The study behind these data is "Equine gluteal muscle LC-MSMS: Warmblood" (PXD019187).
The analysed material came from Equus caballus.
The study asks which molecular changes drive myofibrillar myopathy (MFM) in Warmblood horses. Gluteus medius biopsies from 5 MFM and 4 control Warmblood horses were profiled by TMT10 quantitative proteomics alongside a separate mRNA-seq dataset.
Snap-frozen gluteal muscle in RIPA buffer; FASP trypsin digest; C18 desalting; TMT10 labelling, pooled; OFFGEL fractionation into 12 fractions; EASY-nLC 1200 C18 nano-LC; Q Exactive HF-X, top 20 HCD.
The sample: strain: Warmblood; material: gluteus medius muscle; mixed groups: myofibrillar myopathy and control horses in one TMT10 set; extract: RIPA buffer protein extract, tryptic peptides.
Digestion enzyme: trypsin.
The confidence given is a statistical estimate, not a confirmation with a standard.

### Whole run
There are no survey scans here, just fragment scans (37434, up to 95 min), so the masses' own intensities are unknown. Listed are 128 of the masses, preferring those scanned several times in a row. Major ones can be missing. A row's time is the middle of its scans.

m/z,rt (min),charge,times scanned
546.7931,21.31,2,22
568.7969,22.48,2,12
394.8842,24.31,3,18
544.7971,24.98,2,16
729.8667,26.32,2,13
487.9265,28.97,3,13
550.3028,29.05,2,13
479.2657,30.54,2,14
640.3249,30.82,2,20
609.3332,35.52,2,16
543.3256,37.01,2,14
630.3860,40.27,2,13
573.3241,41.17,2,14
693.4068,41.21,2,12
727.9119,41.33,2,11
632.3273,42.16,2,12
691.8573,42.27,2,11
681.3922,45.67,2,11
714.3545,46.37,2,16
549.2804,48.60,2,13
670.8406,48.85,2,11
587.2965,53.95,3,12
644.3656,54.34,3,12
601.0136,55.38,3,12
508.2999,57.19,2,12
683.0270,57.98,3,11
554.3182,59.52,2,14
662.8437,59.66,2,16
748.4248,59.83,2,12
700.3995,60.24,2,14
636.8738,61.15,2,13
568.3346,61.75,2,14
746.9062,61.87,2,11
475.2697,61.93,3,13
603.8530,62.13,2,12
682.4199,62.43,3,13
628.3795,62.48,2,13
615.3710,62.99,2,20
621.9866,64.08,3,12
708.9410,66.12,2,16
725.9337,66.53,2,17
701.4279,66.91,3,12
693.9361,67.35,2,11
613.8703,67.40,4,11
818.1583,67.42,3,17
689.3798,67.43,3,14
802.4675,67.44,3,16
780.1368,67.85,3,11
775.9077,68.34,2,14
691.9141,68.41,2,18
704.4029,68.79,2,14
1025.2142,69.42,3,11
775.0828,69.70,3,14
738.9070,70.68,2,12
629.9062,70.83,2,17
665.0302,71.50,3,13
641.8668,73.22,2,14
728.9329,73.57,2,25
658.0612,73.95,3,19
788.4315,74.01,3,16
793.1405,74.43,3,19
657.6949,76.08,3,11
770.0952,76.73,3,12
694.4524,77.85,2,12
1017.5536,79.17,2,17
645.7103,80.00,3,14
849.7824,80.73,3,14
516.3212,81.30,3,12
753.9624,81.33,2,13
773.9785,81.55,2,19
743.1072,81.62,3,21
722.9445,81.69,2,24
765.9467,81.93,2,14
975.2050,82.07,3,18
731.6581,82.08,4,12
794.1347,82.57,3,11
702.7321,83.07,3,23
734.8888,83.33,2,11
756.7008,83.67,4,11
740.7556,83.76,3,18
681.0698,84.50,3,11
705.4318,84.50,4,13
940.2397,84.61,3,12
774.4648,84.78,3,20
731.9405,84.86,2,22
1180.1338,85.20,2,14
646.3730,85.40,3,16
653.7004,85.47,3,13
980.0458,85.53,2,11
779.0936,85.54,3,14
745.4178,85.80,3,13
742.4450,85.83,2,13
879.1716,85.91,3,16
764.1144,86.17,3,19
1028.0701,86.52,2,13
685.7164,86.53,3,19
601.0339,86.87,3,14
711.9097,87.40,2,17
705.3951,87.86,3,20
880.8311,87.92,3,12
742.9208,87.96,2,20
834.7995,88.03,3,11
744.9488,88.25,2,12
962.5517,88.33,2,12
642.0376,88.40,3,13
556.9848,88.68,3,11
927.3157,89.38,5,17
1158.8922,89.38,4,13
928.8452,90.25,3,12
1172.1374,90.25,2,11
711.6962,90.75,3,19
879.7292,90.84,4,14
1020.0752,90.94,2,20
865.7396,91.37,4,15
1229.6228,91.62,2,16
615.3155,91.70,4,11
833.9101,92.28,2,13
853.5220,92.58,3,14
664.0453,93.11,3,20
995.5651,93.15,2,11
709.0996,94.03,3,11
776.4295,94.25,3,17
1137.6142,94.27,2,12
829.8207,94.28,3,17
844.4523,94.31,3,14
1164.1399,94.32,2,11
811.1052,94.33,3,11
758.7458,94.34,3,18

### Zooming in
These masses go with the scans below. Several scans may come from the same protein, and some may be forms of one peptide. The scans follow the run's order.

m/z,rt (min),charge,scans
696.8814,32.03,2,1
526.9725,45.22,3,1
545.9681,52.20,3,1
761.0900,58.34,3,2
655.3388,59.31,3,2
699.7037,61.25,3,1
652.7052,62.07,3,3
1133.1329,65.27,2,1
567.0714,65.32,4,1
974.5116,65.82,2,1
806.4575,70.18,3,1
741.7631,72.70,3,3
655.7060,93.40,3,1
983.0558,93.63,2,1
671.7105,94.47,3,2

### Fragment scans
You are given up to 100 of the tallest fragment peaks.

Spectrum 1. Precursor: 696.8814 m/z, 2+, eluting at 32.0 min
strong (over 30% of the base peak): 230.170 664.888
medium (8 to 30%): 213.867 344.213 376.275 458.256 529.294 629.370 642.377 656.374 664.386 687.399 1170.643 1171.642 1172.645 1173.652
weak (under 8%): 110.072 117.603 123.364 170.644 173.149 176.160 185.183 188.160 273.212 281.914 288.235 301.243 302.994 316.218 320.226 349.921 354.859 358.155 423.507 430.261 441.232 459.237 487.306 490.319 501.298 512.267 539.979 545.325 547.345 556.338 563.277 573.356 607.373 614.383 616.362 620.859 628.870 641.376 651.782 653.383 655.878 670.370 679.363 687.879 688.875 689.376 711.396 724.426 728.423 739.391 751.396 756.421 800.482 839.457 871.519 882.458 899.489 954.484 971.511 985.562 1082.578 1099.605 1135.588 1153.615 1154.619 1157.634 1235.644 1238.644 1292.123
Top hit: (tmt)-NNAINM(ox)NK(tmt)
Posterior probability: 0.99
Source protein: Nebulin (NEB, F6U1P4)
Fragment annotation:
230.170  intact tag
316.218  a1
344.213  b1
376.275  y1
430.261  a2
441.232  b2-NH3
458.256  b2
490.319  y2
501.298  a3
512.267  b3-NH3
529.294  b3
573.356  y3-CH4SO
614.383  a4
642.377  b4
664.888  precursor-CH4SO^2
687.399  y4-CH4SO
687.879  precursor-H2O^2
728.423  a5
739.391  b5-NH3
751.396  y4
756.421  b5
800.482  y5-CH4SO
839.457  b6-CH4SO
871.519  y6-CH4SO
985.562  y7-CH4SO

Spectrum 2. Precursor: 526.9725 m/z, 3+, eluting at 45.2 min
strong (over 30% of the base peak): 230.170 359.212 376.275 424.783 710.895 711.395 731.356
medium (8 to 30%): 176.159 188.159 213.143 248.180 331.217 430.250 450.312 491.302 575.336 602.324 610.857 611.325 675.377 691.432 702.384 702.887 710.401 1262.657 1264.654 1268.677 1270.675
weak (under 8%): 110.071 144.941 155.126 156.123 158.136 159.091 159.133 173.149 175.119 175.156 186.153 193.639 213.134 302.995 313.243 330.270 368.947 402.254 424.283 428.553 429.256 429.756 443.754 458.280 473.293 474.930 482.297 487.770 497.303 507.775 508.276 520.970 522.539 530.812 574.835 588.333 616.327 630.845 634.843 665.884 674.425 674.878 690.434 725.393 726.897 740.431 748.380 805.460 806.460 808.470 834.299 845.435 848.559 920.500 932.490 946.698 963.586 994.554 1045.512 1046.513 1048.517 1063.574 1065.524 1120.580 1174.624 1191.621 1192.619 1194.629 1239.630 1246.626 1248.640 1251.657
Top hit: (tmt)-EAWDK(tmt)DK(tmt)
Posterior probability: 0.99
Source protein: Nebulin (NEB, F6U1P4)
Fragment annotation:
159.091  immonium W
230.170  intact tag
331.217  a1
359.212  b1
376.275  y1
402.254  a2
424.783  y3^2
430.250  b2
473.293  y2-H2O
482.297  y4^2
491.302  y2
520.970  precursor-H2O^3
575.336  y5^2
588.333  a3
602.324  b6^2
610.857  y6^2
616.327  b3
731.356  b4
848.559  y3
963.586  y4

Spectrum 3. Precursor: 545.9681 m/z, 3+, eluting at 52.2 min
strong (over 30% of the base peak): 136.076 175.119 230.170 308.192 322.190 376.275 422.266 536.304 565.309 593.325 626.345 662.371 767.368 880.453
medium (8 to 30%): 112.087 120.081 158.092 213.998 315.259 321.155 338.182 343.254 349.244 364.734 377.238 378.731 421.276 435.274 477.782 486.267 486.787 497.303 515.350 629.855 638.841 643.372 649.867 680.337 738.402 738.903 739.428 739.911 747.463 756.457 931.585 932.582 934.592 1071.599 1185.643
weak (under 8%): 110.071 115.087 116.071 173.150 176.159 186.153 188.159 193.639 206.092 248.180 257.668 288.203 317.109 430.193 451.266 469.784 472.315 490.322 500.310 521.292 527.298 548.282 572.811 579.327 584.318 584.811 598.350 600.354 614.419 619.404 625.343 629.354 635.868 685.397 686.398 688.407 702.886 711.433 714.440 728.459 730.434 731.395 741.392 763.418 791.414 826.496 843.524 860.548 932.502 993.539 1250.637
Top hit: (tmt)-RAGEILSDNLYR
Posterior probability: 0.99
Source protein: Nebulin (NEB, F6U1P4)
Fragment annotation:
112.087  immonium R-NH3
136.076  immonium Y
158.092  y1-NH3
175.119  y1
193.639  b1^2
230.170  intact tag
257.668  b3^2
317.109  internal SDN
321.155  y2-NH3
322.190  b4^2
338.182  y2
378.731  b5^2
430.193  internal LSDN
435.274  b6^2
451.266  y3
469.784  b7-H2O^2
497.303  b3-NH3
527.298  b8-H2O^2
536.304  b8^2
548.282  y4-NH3
565.309  y4
584.318  b9-H2O^2
584.811  b9-NH3^2
593.325  b9^2
626.345  b4-NH3
643.372  b4
649.867  b10^2
680.337  y5
728.459  a5
731.395  b11^2
739.428  b5-NH3
756.457  b5
767.368  y6
880.453  y7
993.539  y8
1071.599  b8
1185.643  b9
1250.637  y11

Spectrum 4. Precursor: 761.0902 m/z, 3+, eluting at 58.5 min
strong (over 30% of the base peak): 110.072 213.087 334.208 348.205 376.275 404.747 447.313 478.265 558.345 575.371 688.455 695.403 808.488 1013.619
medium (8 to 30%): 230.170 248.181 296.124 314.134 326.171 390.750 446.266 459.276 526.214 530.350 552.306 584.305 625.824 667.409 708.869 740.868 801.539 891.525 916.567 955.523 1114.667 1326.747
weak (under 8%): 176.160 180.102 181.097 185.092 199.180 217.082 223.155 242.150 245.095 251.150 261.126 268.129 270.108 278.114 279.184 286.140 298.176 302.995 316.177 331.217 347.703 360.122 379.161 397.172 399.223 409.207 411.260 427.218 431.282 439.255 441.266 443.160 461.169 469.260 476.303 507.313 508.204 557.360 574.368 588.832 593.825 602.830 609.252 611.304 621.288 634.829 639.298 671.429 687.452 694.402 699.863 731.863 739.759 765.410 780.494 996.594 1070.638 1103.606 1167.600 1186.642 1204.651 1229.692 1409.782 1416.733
Top hit: (tmt)-TQVHIM(ox)PDTPDIIQAK(tmt)
Posterior probability: 0.99
Source protein: Nebulin (NEB, F6U1P4)
Fragment annotation:
110.072  immonium H
185.092  internal PD-CO
213.087  internal PD
217.082  internal DT
223.155  internal HI-CO
230.170  intact tag
242.150  internal IQ
245.095  internal M(ox)P
251.150  internal HI
261.126  internal IM(ox)
296.124  internal PDT-H2O
314.134  internal PDT
326.171  internal PDI
331.217  b1
348.205  b4^2
360.122  internal M(ox)PD
376.275  y1
404.747  b5^2
427.218  internal TPDI
431.282  a2
439.255  internal PDII
441.266  b2-H2O
447.313  y2
459.276  b2
461.169  internal M(ox)PDT
469.260  b6-H2O^2
478.265  b6^2
507.313  y7^2
526.214  internal PDTPD
530.350  a3
557.360  y3-H2O
558.345  b3
575.371  y3
584.305  b8^2
625.824  b9-H2O^2
634.829  b9^2
639.298  internal PDTPDI
667.409  a4
671.429  y4-NH3
688.455  y4
695.403  b4
731.863  b11-H2O^2
739.759  precursor-CH4SO^3
740.868  b11^2
780.494  a5
801.539  y5
808.488  b5
891.525  b6-CH4SO
916.567  y6
955.523  b6
996.594  y7-NH3
1013.619  y7
1103.606  b8-CH4SO
1114.667  y8
1167.600  b8
1204.651  b9-CH4SO
1229.692  y9
1326.747  y10
1409.782  y11-CH4SO
1416.733  b11-CH4SO

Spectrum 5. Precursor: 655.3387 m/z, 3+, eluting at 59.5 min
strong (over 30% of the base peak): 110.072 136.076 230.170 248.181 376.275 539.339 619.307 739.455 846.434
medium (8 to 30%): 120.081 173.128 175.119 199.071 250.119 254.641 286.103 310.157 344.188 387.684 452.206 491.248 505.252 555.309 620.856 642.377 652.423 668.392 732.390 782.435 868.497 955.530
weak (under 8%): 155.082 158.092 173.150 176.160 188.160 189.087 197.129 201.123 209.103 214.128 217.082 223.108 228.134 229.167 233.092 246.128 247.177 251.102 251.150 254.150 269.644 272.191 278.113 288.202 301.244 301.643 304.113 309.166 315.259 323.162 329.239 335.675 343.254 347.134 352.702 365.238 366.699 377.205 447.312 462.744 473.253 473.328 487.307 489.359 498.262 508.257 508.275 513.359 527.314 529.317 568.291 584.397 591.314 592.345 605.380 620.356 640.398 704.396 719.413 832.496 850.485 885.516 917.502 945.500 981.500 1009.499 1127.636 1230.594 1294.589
Top hit: (tmt)-M(ox)NQINYSESLYK(tmt)
Posterior probability: 0.99
Source protein: Nebulin (NEB, F6U1P4)
Fragment annotation:
136.076  immonium Y
173.128  internal SL-CO
189.087  internal SE-CO
199.071  internal SE-H2O
201.123  internal SL
217.082  internal SE
223.108  internal YS-CO
228.134  internal IN
230.170  intact tag
233.092  internal YS-H2O
250.119  internal NY-CO
251.102  internal YS
278.113  internal NY
286.103  internal SES-H2O
304.113  internal SES
376.275  y1
377.205  b1
491.248  b2
539.339  y2
555.309  b3-CH4SO
591.314  a3
619.307  b3
652.423  y3
668.392  b4-CH4SO
704.396  a4
732.390  b4
739.455  y4
782.435  b5-CH4SO
846.434  b5
850.485  y5-H2O
868.497  y5
945.500  b6-CH4SO
955.530  y6
981.500  a6
1009.499  b6
1294.589  b9-H2O

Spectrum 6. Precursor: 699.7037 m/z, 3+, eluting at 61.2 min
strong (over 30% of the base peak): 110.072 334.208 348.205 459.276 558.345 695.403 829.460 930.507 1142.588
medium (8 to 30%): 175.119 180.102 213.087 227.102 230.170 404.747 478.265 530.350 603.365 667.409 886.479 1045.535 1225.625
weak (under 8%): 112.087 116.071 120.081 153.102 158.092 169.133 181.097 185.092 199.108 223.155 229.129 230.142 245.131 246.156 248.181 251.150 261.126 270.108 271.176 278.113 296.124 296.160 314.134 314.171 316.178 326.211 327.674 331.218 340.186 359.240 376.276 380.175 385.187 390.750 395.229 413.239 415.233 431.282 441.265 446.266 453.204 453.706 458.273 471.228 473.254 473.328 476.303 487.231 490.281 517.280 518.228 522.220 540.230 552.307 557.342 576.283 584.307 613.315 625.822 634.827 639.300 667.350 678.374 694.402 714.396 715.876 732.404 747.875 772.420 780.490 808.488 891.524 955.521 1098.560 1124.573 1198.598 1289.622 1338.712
Top hit: (tmt)-TQVHIM(ox)PDTPEIMLAR
Posterior probability: 0.99
Source protein: Nebulin (NEB, F6U1P4)
Fragment annotation:
110.072  immonium H
112.087  immonium R-NH3
158.092  y1-NH3
175.119  y1
181.097  internal TP-H2O
185.092  internal PD-CO
199.108  internal TP
213.087  internal PD
223.155  internal HI-CO
227.102  internal PE
229.129  y2-NH3
230.170  intact tag
245.131  internal IM
246.156  y2
251.150  internal HI
261.126  internal IM(ox)
296.124  internal PDT-H2O
314.134  internal PDT
331.218  b1
340.186  internal PEI
348.205  b4^2
359.240  y3
404.747  b5^2
415.233  y7^2
431.282  a2
441.265  b2-H2O
459.276  b2
471.228  internal PEIM
473.254  y4-NH3
478.265  b6^2
490.281  y4
530.350  a3
540.230  internal PDTPE
558.345  b3
584.307  b8^2
603.365  y5
625.822  b9-H2O^2
634.827  b9^2
667.409  a4
678.374  b4-NH3
695.403  b4
714.396  y6-H2O
732.404  y6
747.875  b11^2
780.490  a5
808.488  b5
829.460  y7
891.524  b6-CH4SO
930.507  y8
955.521  b6
1045.535  y9
1124.573  y10-H2O
1142.588  y10
1225.625  y11-CH4SO
1289.622  y11
1338.712  y12-CH4SO

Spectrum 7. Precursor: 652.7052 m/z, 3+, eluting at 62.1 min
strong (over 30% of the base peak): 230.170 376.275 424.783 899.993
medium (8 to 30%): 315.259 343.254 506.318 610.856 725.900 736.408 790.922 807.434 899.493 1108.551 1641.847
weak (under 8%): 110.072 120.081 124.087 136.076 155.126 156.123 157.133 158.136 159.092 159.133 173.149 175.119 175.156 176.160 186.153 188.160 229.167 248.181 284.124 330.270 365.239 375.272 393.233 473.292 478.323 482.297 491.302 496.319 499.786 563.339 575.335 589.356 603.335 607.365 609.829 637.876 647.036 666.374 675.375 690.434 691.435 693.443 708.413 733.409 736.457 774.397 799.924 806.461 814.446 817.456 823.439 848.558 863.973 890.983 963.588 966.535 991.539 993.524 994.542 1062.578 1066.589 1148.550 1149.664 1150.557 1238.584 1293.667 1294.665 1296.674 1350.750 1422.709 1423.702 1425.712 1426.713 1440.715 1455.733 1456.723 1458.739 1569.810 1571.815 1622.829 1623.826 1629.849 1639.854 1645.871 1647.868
Compared with scan 2, the neutral mass is about 377.20 Da heavier. The peaks in common include scan 2's y1, y2, y3, y3^2, y4, y4^2, y5^2 and y6^2. Moved by the same mass, divided by the ion's charge: that scan's b1 to 736.408 (b4 here), b3 to 993.524 (b6 here), b4 to 1108.551 (b7 here), b6^2 to 790.922 (b9^2 here).
Top hit: (tmt)-LYTEAWDK(tmt)DK(tmt)
Posterior probability: 0.99
Source protein: Nebulin (NEB, F6U1P4)
Fragment annotation:
136.076  immonium Y
159.092  immonium W
230.170  intact tag
315.259  a1
343.254  b1
376.275  y1
424.783  y3^2
473.292  y2-H2O
478.323  a2
482.297  y4^2
491.302  y2
506.318  b2
575.335  y5^2
589.356  b3-H2O
607.365  b3
610.856  y6^2
647.036  precursor-NH3^3
666.374  y7-H2O^2
675.375  y7^2
708.413  a4
725.900  y8^2
733.409  b8^2
736.408  b4
774.397  internal WDK(tmt)D
790.922  b9^2
848.558  y3
963.588  y4
993.524  b6
994.542  b6 isotope
1108.551  b7
1149.664  y5

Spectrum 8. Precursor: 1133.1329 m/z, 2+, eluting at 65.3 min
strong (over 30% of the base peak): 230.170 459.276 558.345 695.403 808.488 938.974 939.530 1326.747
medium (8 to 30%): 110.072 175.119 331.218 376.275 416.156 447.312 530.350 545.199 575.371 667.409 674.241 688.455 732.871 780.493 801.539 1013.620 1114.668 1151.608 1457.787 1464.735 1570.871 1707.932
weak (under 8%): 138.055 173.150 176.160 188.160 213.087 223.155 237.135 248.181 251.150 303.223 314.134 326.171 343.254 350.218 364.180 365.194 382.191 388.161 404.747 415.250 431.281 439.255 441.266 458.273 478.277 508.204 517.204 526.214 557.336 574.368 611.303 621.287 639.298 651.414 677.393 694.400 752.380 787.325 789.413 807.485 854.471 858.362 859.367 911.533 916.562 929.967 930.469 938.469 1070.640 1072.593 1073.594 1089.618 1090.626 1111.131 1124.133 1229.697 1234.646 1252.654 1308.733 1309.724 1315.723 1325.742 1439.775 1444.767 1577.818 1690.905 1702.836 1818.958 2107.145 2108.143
Compared with scan 4, the neutral mass is about 16.00 Da lighter. The peaks in common include that scan's y3, y4, y5, y6, y7, y8, y9 and y10. Moved by the same mass, divided by the ion's charge: scan 4's b6 to 939.530, b8 to 1151.608, b11^2 to 732.871.
Top hit: (tmt)-TQVHIMPDTPDIIQAK(tmt)
Posterior probability: 0.99
Source protein: Nebulin (NEB, F6U1P4)
Fragment annotation:
110.072  immonium H
213.087  internal PD
223.155  internal HI-CO
230.170  intact tag
237.135  internal VH
251.150  internal HI
303.223  a1
314.134  internal PDT
326.171  internal PDI
331.218  b1
350.218  internal VHI
365.194  internal QVH
376.275  y1
382.191  internal HIM
431.281  a2
439.255  internal PDII
441.266  b2-H2O
447.312  y2
459.276  b2
478.277  internal QVHI
526.214  internal PDTPD
530.350  a3
558.345  b3
575.371  y3
639.298  internal PDTPDI
667.409  a4
677.393  b4-H2O
688.455  y4
695.403  b4
732.871  b11^2
780.493  a5
789.413  b12^2
801.539  y5
808.488  b5
854.471  y13^2
911.533  a6
916.562  y6
939.530  b6
1013.620  y7
1114.668  y8
1124.133  precursor-H2O^2
1151.608  b8
1229.697  y9
1234.646  b9-H2O
1252.654  b9
1308.733  y10-H2O
1309.724  y10-NH3
1326.747  y10
1439.775  y11-H2O
1457.787  y11
1464.735  b11
1570.871  y12
1577.818  b12
1690.905  b13
1707.932  y13
1818.958  b14

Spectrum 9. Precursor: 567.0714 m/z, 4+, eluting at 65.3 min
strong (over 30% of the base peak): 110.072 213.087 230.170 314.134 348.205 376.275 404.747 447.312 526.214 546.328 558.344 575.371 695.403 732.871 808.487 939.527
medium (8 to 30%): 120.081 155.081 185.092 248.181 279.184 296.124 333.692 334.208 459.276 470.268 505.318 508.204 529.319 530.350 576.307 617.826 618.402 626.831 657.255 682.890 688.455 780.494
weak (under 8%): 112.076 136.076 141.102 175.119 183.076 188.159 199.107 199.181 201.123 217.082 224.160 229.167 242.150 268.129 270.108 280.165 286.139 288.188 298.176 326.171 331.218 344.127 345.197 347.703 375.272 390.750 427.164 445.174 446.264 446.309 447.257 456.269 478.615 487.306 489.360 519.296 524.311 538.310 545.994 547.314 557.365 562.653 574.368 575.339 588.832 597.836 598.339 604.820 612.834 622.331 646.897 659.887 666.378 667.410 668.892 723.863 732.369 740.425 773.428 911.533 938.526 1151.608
The same neutral mass as scan 8, in a different charge state and at about the same time. Shared peaks include scan 8's b5, b6, b8, b11^2, y1, y2, y3 and y4.
Top hit: (tmt)-TQVHIMPDTPDIIQAK(tmt)
Posterior probability: 0.99
Source protein: Nebulin (NEB, F6U1P4)
Fragment annotation:
110.072  immonium H
185.092  internal PD-CO
199.107  internal TP
213.087  internal PD
217.082  internal DT
224.160  y2^2
230.170  intact tag
242.150  internal IQ
288.188  y3^2
296.124  internal PDT-H2O
314.134  internal PDT
326.171  internal PDI
331.218  b1
344.127  internal MPD
348.205  b4^2
376.275  y1
404.747  b5^2
445.174  internal MPDT
447.312  y2
459.276  b2
470.268  b6^2
526.214  internal PDTPD
530.350  a3
557.365  y3-H2O
558.344  b3
575.371  y3
576.307  b8^2
617.826  b9-H2O^2
626.831  b9^2
667.410  a4
688.455  y4
695.403  b4
723.863  b11-H2O^2
732.871  b11^2
780.494  a5
808.487  b5
911.533  a6
939.527  b6
1151.608  b8

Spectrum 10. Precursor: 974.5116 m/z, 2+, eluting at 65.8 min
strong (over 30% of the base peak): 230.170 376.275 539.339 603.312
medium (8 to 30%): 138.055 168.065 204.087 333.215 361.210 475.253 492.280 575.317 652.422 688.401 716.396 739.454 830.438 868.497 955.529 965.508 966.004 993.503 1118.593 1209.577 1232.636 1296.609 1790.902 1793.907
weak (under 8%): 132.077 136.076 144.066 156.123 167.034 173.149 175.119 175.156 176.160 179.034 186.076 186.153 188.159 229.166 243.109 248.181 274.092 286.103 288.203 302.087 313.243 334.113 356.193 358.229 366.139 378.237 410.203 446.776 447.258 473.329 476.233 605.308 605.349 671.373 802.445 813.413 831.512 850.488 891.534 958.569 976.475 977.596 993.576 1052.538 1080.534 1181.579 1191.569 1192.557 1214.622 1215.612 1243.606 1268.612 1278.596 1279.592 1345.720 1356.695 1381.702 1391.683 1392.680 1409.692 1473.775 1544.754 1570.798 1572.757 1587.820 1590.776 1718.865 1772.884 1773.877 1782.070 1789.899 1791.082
Relative to scan 5, this peptide measures about 15.99 Da lighter. Recurring here: that scan's y1, y2, y3, y4, y5 and y6. Moved by the same mass: scan 5's b1 to 361.210, b2 to 475.253, b3 to 603.312, b4 to 716.396, b5 to 830.438.
Top hit: (tmt)-MNQINYSESLYK(tmt)
Posterior probability: 0.99
Source protein: Nebulin (NEB, F6U1P4)
Fragment annotation:
136.076  immonium Y
230.170  intact tag
243.109  internal NQ
333.215  a1
356.193  internal NQI
361.210  b1
376.275  y1
447.258  a2
475.253  b2
539.339  y2
575.317  a3
603.312  b3
652.422  y3
688.401  a4
716.396  b4
739.454  y4
802.445  a5
813.413  b5-NH3
830.438  b5
850.488  y5-H2O
868.497  y5
955.529  y6
965.508  precursor-H2O^2
966.004  precursor-NH3^2
976.475  b6-NH3
993.503  b6
1052.538  a7
1080.534  b7
1118.593  y7
1181.579  a8
1191.569  b8-H2O
1192.557  b8-NH3
1209.577  b8
1214.622  y8-H2O
1215.612  y8-NH3
1232.636  y8
1268.612  a9
1278.596  b9-H2O
1279.592  b9-NH3
1296.609  b9
1345.720  y9
1381.702  a10
1391.683  b10-H2O
1392.680  b10-H2O isotope
1409.692  b10
1473.775  y10
1544.754  a11
1570.798  y11-NH3
1572.757  b11
1587.820  y11

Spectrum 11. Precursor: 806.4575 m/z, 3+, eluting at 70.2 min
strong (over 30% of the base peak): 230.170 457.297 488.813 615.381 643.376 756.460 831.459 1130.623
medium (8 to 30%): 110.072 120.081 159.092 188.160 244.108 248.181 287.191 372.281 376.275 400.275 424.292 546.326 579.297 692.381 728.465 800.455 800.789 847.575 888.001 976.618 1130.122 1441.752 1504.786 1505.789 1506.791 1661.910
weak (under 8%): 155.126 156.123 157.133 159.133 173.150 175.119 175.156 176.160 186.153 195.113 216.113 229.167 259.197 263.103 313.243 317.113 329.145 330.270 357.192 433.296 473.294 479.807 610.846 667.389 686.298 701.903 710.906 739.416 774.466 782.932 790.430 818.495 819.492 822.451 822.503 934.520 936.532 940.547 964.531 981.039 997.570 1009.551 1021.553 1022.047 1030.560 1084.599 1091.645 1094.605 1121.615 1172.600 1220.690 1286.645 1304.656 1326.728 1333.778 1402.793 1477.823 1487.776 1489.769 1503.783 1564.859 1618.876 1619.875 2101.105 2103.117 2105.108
Top hit: (tmt)-GIGWLPSGSLEDEK(tmt)NK(tmt)
Posterior probability: 0.99
Source protein: Nebulin (NEB, F6U1P4)
Fragment annotation:
159.092  immonium W
216.113  internal GW-CO
230.170  intact tag
244.108  internal GW
259.197  a1
287.191  b1
329.145  internal PSGS
357.192  internal IGW
372.281  a2
376.275  y1
400.275  b2
424.292  y3^2
457.297  b3
473.294  y2-NH3
479.807  y4-H2O^2
488.813  y4^2
546.326  y5^2
610.846  y6^2
615.381  a4
643.376  b4
667.389  y7^2
701.903  y8-H2O^2
710.906  y8^2
728.465  a5
739.416  y9^2
756.460  b5
782.932  y10^2
800.455  precursor-H2O^3
800.789  precursor-NH3^3
822.451  y11-H2O^2
831.459  y11^2
847.575  y3
888.001  y12^2
940.547  b7
964.531  b14^2
976.618  y4
981.039  y13^2
997.570  b8
1009.551  y14^2
1021.553  b15^2
1022.047  b15^2 isotope
1084.599  b9
1091.645  y5
1220.690  y6
1326.728  b11
1333.778  y7
1402.793  y8-H2O
1441.752  b12
1477.823  y9
1564.859  y10
1661.910  y11

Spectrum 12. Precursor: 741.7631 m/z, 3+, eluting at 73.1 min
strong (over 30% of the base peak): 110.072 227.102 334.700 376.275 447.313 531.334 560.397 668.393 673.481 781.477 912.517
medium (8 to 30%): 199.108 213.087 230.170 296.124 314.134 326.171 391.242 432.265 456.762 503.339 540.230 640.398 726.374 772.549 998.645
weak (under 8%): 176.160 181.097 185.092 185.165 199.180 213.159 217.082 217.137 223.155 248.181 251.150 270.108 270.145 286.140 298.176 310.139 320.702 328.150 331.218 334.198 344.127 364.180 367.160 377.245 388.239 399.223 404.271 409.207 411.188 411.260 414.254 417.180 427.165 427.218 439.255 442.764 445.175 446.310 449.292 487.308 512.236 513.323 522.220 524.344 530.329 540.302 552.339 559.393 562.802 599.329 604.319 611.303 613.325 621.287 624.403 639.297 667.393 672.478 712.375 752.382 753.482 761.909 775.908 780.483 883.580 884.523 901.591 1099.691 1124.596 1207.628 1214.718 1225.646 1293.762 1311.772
Top hit: (tmt)-TTVHIMPDTPEVLLAK(tmt)
Posterior probability: 0.99
Source protein: Nebulin (NEB, F6U1P4)
Fragment annotation:
110.072  immonium H
181.097  internal TP-H2O
185.092  internal PD-CO
185.165  internal VL-CO
199.108  internal TP
213.087  internal PD
213.159  internal VL
217.082  internal DT
223.155  internal HI-CO
227.102  internal PE
230.170  intact tag
251.150  internal HI
296.124  internal PDT-H2O
310.139  internal TPE-H2O
314.134  internal PDT
326.171  internal PEV
328.150  internal TPE
331.218  b1
334.700  b4^2
344.127  internal MPD
376.275  y1
391.242  b5^2
404.271  a2
411.188  internal PDTP
414.254  b2-H2O
427.218  internal TPEV
432.265  b2
439.255  internal PEVL
445.175  internal MPDT
447.313  y2
456.762  b6^2
503.339  a3
513.323  b3-H2O
531.334  b3
540.230  internal PDTPE
552.339  internal PEVLL
560.397  y3
562.802  b8^2
604.319  b9-H2O^2
613.325  b9^2
639.297  internal PDTPEV
640.398  a4
668.393  b4
673.481  y4
726.374  b11^2
753.482  a5
772.549  y5
775.908  b12^2
781.477  b5
883.580  y6-H2O
884.523  a6
901.591  y6
912.517  b6
998.645  y7
1099.691  y8
1124.596  b8
1207.628  b9-H2O
1214.718  y9
1225.646  b9
1293.762  y10-H2O
1311.772  y10

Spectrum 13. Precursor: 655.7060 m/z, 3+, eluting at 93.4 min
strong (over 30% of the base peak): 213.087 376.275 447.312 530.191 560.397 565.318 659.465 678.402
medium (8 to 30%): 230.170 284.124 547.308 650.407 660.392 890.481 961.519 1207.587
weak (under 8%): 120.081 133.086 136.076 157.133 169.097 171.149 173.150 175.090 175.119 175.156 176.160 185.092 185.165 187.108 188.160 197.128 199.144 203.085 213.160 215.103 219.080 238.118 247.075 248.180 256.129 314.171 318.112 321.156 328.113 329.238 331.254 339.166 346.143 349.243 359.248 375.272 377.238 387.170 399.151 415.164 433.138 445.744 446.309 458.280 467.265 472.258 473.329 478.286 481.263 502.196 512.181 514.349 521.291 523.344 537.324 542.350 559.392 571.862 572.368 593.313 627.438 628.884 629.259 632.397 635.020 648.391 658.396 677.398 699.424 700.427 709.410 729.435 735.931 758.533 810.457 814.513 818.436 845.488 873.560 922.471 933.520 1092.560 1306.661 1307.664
Top hit: (tmt)-FTSIPDAMDVVLAK(tmt)
Posterior probability: 0.99
Source protein: Nebulin (NEB, F6U1P4)
Fragment annotation:
120.081  immonium F
171.149  internal VV-CO
175.090  internal AM-CO
185.092  internal PD-CO
185.165  internal VL-CO
187.108  internal DV-CO
199.144  internal VV
203.085  internal AM
213.087  internal PD
213.160  internal VL
215.103  internal DV
219.080  internal MD-CO
230.170  intact tag
247.075  internal MD
284.124  internal PDA
314.171  internal DVV
318.112  internal DAM
346.143  internal MDV
349.243  a1
359.248  y1-NH3
376.275  y1
377.238  b1
415.164  internal PDAM
433.138  internal DAMD
447.312  y2
478.286  b2
530.191  internal PDAMD
537.324  a3
547.308  b3-H2O
560.397  y3
565.318  b3
629.259  internal PDAMDV
650.407  a4
659.465  y4
660.392  b4-H2O
678.402  b4
758.533  y5
873.560  y6
890.481  b6
933.520  a7
961.519  b7
1092.560  b8
1207.587  b9
1306.661  b10
1307.664  b10 isotope
Likely also present: (tmt)-LSVEALNSLTGEFK(tmt) [z=3] - y2 523.344, b4 658.396, y4 709.410, b5 729.435, y5 810.457

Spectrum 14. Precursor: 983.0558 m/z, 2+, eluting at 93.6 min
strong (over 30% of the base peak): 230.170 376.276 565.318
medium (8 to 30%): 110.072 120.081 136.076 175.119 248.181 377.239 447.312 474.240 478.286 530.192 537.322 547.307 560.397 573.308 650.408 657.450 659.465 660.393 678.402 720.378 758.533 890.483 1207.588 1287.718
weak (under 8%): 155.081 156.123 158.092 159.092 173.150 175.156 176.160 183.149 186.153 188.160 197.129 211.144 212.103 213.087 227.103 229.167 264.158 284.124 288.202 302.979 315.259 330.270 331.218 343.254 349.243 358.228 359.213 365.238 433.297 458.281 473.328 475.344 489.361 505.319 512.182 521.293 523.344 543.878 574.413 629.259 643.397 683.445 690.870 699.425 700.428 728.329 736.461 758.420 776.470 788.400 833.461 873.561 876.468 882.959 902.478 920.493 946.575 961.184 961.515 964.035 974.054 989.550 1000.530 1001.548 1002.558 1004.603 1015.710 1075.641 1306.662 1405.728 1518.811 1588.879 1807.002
The same neutral mass as scan 13, in a different charge state and at about the same time. The peaks in common include scan 13's b9, b10, y1, y2, y3, y4, y5 and y6.
Top hit: (tmt)-FTSIPDAMDVVLAK(tmt)
Posterior probability: 0.99
Source protein: Nebulin (NEB, F6U1P4)
Fragment annotation:
120.081  immonium F
183.149  internal IP-CO
211.144  internal IP
213.087  internal PD
230.170  intact tag
284.124  internal PDA
349.243  a1
376.276  y1
377.239  b1
447.312  y2
478.286  b2
530.192  internal PDAMD
537.322  a3
547.307  b3-H2O
560.397  y3
565.318  b3
629.259  internal PDAMDV
650.408  a4
659.465  y4
660.393  b4-H2O
678.402  b4
758.533  y5
873.561  y6
890.483  b6
961.515  b7
974.054  precursor-H2O^2
1004.603  y7
1075.641  y8
1207.588  b9
1287.718  y10
1306.662  b10
1405.728  b11
1518.811  b12
1588.879  y13

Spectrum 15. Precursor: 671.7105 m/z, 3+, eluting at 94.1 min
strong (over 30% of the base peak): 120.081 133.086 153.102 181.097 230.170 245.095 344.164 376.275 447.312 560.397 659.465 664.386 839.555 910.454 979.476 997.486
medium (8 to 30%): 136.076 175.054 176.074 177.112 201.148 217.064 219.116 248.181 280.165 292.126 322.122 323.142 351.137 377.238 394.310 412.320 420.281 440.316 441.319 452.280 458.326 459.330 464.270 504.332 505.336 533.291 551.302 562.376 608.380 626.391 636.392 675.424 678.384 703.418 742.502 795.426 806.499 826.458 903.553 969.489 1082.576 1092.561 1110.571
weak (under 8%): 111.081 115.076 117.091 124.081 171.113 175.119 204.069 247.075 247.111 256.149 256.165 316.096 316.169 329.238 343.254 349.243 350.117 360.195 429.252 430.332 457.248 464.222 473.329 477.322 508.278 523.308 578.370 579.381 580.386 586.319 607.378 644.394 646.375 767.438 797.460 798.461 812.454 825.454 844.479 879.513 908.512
Top hit: (tmt)-FSSLMDSIPM(ox)VLAK(tmt)
Posterior probability: 0.99
Source protein: Nebulin (NEB, F6U1P4)
Fragment annotation:
120.081  immonium F
219.116  internal M(ox)V-CO
230.170  intact tag
245.095  internal PM(ox)
247.075  internal MD
247.111  internal M(ox)V
344.164  internal PM(ox)V
349.243  a1
360.195  internal M(ox)VL
376.275  y1
377.238  b1
420.281  y6-CH4SO^2
447.312  y2
452.280  y6^2
457.248  internal IPM(ox)V
464.270  b2
523.308  a3
533.291  b3-H2O
551.302  b3
560.397  y3
636.392  a4
646.375  b4-H2O
659.465  y4
664.386  b4
742.502  y5-CH4SO
767.438  a5
795.426  b5
806.499  y5
839.555  y6-CH4SO
903.553  y6
910.454  b6
969.489  a7
979.476  b7-H2O
997.486  b7
1082.576  a8
1092.561  b8-H2O
1110.571  b8

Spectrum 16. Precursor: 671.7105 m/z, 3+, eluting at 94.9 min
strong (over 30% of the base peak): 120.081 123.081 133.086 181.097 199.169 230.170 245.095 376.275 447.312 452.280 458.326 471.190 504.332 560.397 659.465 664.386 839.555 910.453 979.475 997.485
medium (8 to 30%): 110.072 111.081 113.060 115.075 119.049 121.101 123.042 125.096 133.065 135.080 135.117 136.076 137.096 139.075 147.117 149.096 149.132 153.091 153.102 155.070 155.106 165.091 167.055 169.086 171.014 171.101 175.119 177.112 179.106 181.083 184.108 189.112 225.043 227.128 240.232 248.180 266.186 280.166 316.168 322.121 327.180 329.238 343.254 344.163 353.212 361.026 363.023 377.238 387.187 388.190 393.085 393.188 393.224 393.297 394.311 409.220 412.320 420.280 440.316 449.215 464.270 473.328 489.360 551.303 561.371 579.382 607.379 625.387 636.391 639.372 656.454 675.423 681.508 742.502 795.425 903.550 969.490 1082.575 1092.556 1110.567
Same precursor as scan 15. Shared peaks include scan 15's b7, b8, y1, y2, y3, y4, y6 and y6^2.
Top hit: (tmt)-FSSLMDSIPM(ox)VLAK(tmt)
Posterior probability: 0.99
Source protein: Nebulin (NEB, F6U1P4)
Fragment annotation:
120.081  immonium F
230.170  intact tag
344.163  internal PM(ox)V
376.275  y1
377.238  b1
420.280  y6-CH4SO^2
447.312  y2
452.280  y6^2
464.270  b2
551.303  b3
560.397  y3
636.391  a4
659.465  y4
664.386  b4
742.502  y5-CH4SO
795.425  b5
839.555  y6-CH4SO
903.550  y6
910.453  b6
969.490  a7
979.475  b7-H2O
997.485  b7
1082.575  a8
1092.556  b8-H2O
1110.567  b8

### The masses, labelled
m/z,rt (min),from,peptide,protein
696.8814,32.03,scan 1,(tmt)-NNAINM(ox)NK(tmt),NEB
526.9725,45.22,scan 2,(tmt)-EAWDK(tmt)DK(tmt),NEB
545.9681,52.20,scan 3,(tmt)-RAGEILSDNLYR,NEB
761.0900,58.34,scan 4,(tmt)-TQVHIM(ox)PDTPDIIQAK(tmt),NEB
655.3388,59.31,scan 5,(tmt)-M(ox)NQINYSESLYK(tmt),NEB
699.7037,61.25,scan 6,(tmt)-TQVHIM(ox)PDTPEIMLAR,NEB
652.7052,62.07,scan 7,(tmt)-LYTEAWDK(tmt)DK(tmt),NEB
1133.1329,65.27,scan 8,(tmt)-TQVHIMPDTPDIIQAK(tmt),NEB
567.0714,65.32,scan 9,(tmt)-TQVHIMPDTPDIIQAK(tmt),NEB
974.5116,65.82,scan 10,(tmt)-MNQINYSESLYK(tmt),NEB
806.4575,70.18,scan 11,(tmt)-GIGWLPSGSLEDEK(tmt)NK(tmt),NEB
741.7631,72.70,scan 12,(tmt)-TTVHIMPDTPEVLLAK(tmt),NEB
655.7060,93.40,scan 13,(tmt)-FTSIPDAMDVVLAK(tmt),NEB
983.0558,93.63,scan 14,(tmt)-FTSIPDAMDVVLAK(tmt),NEB
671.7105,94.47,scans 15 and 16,(tmt)-FSSLMDSIPM(ox)VLAK(tmt),NEB

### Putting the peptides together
- Scans 1, 2, 3, 4, 5, 6, 7, 8, 9, 10, 11, 12, 13, 14, 15 and 16: 11 peptides of Nebulin (NEB, F6U1P4). These scans cover residues 2452-2465, 2478-2500, 2660-2675, 2695-2708, 2718-2743, 2971-2998, 3162-3173 and 3195-3202 of its 8067 residues.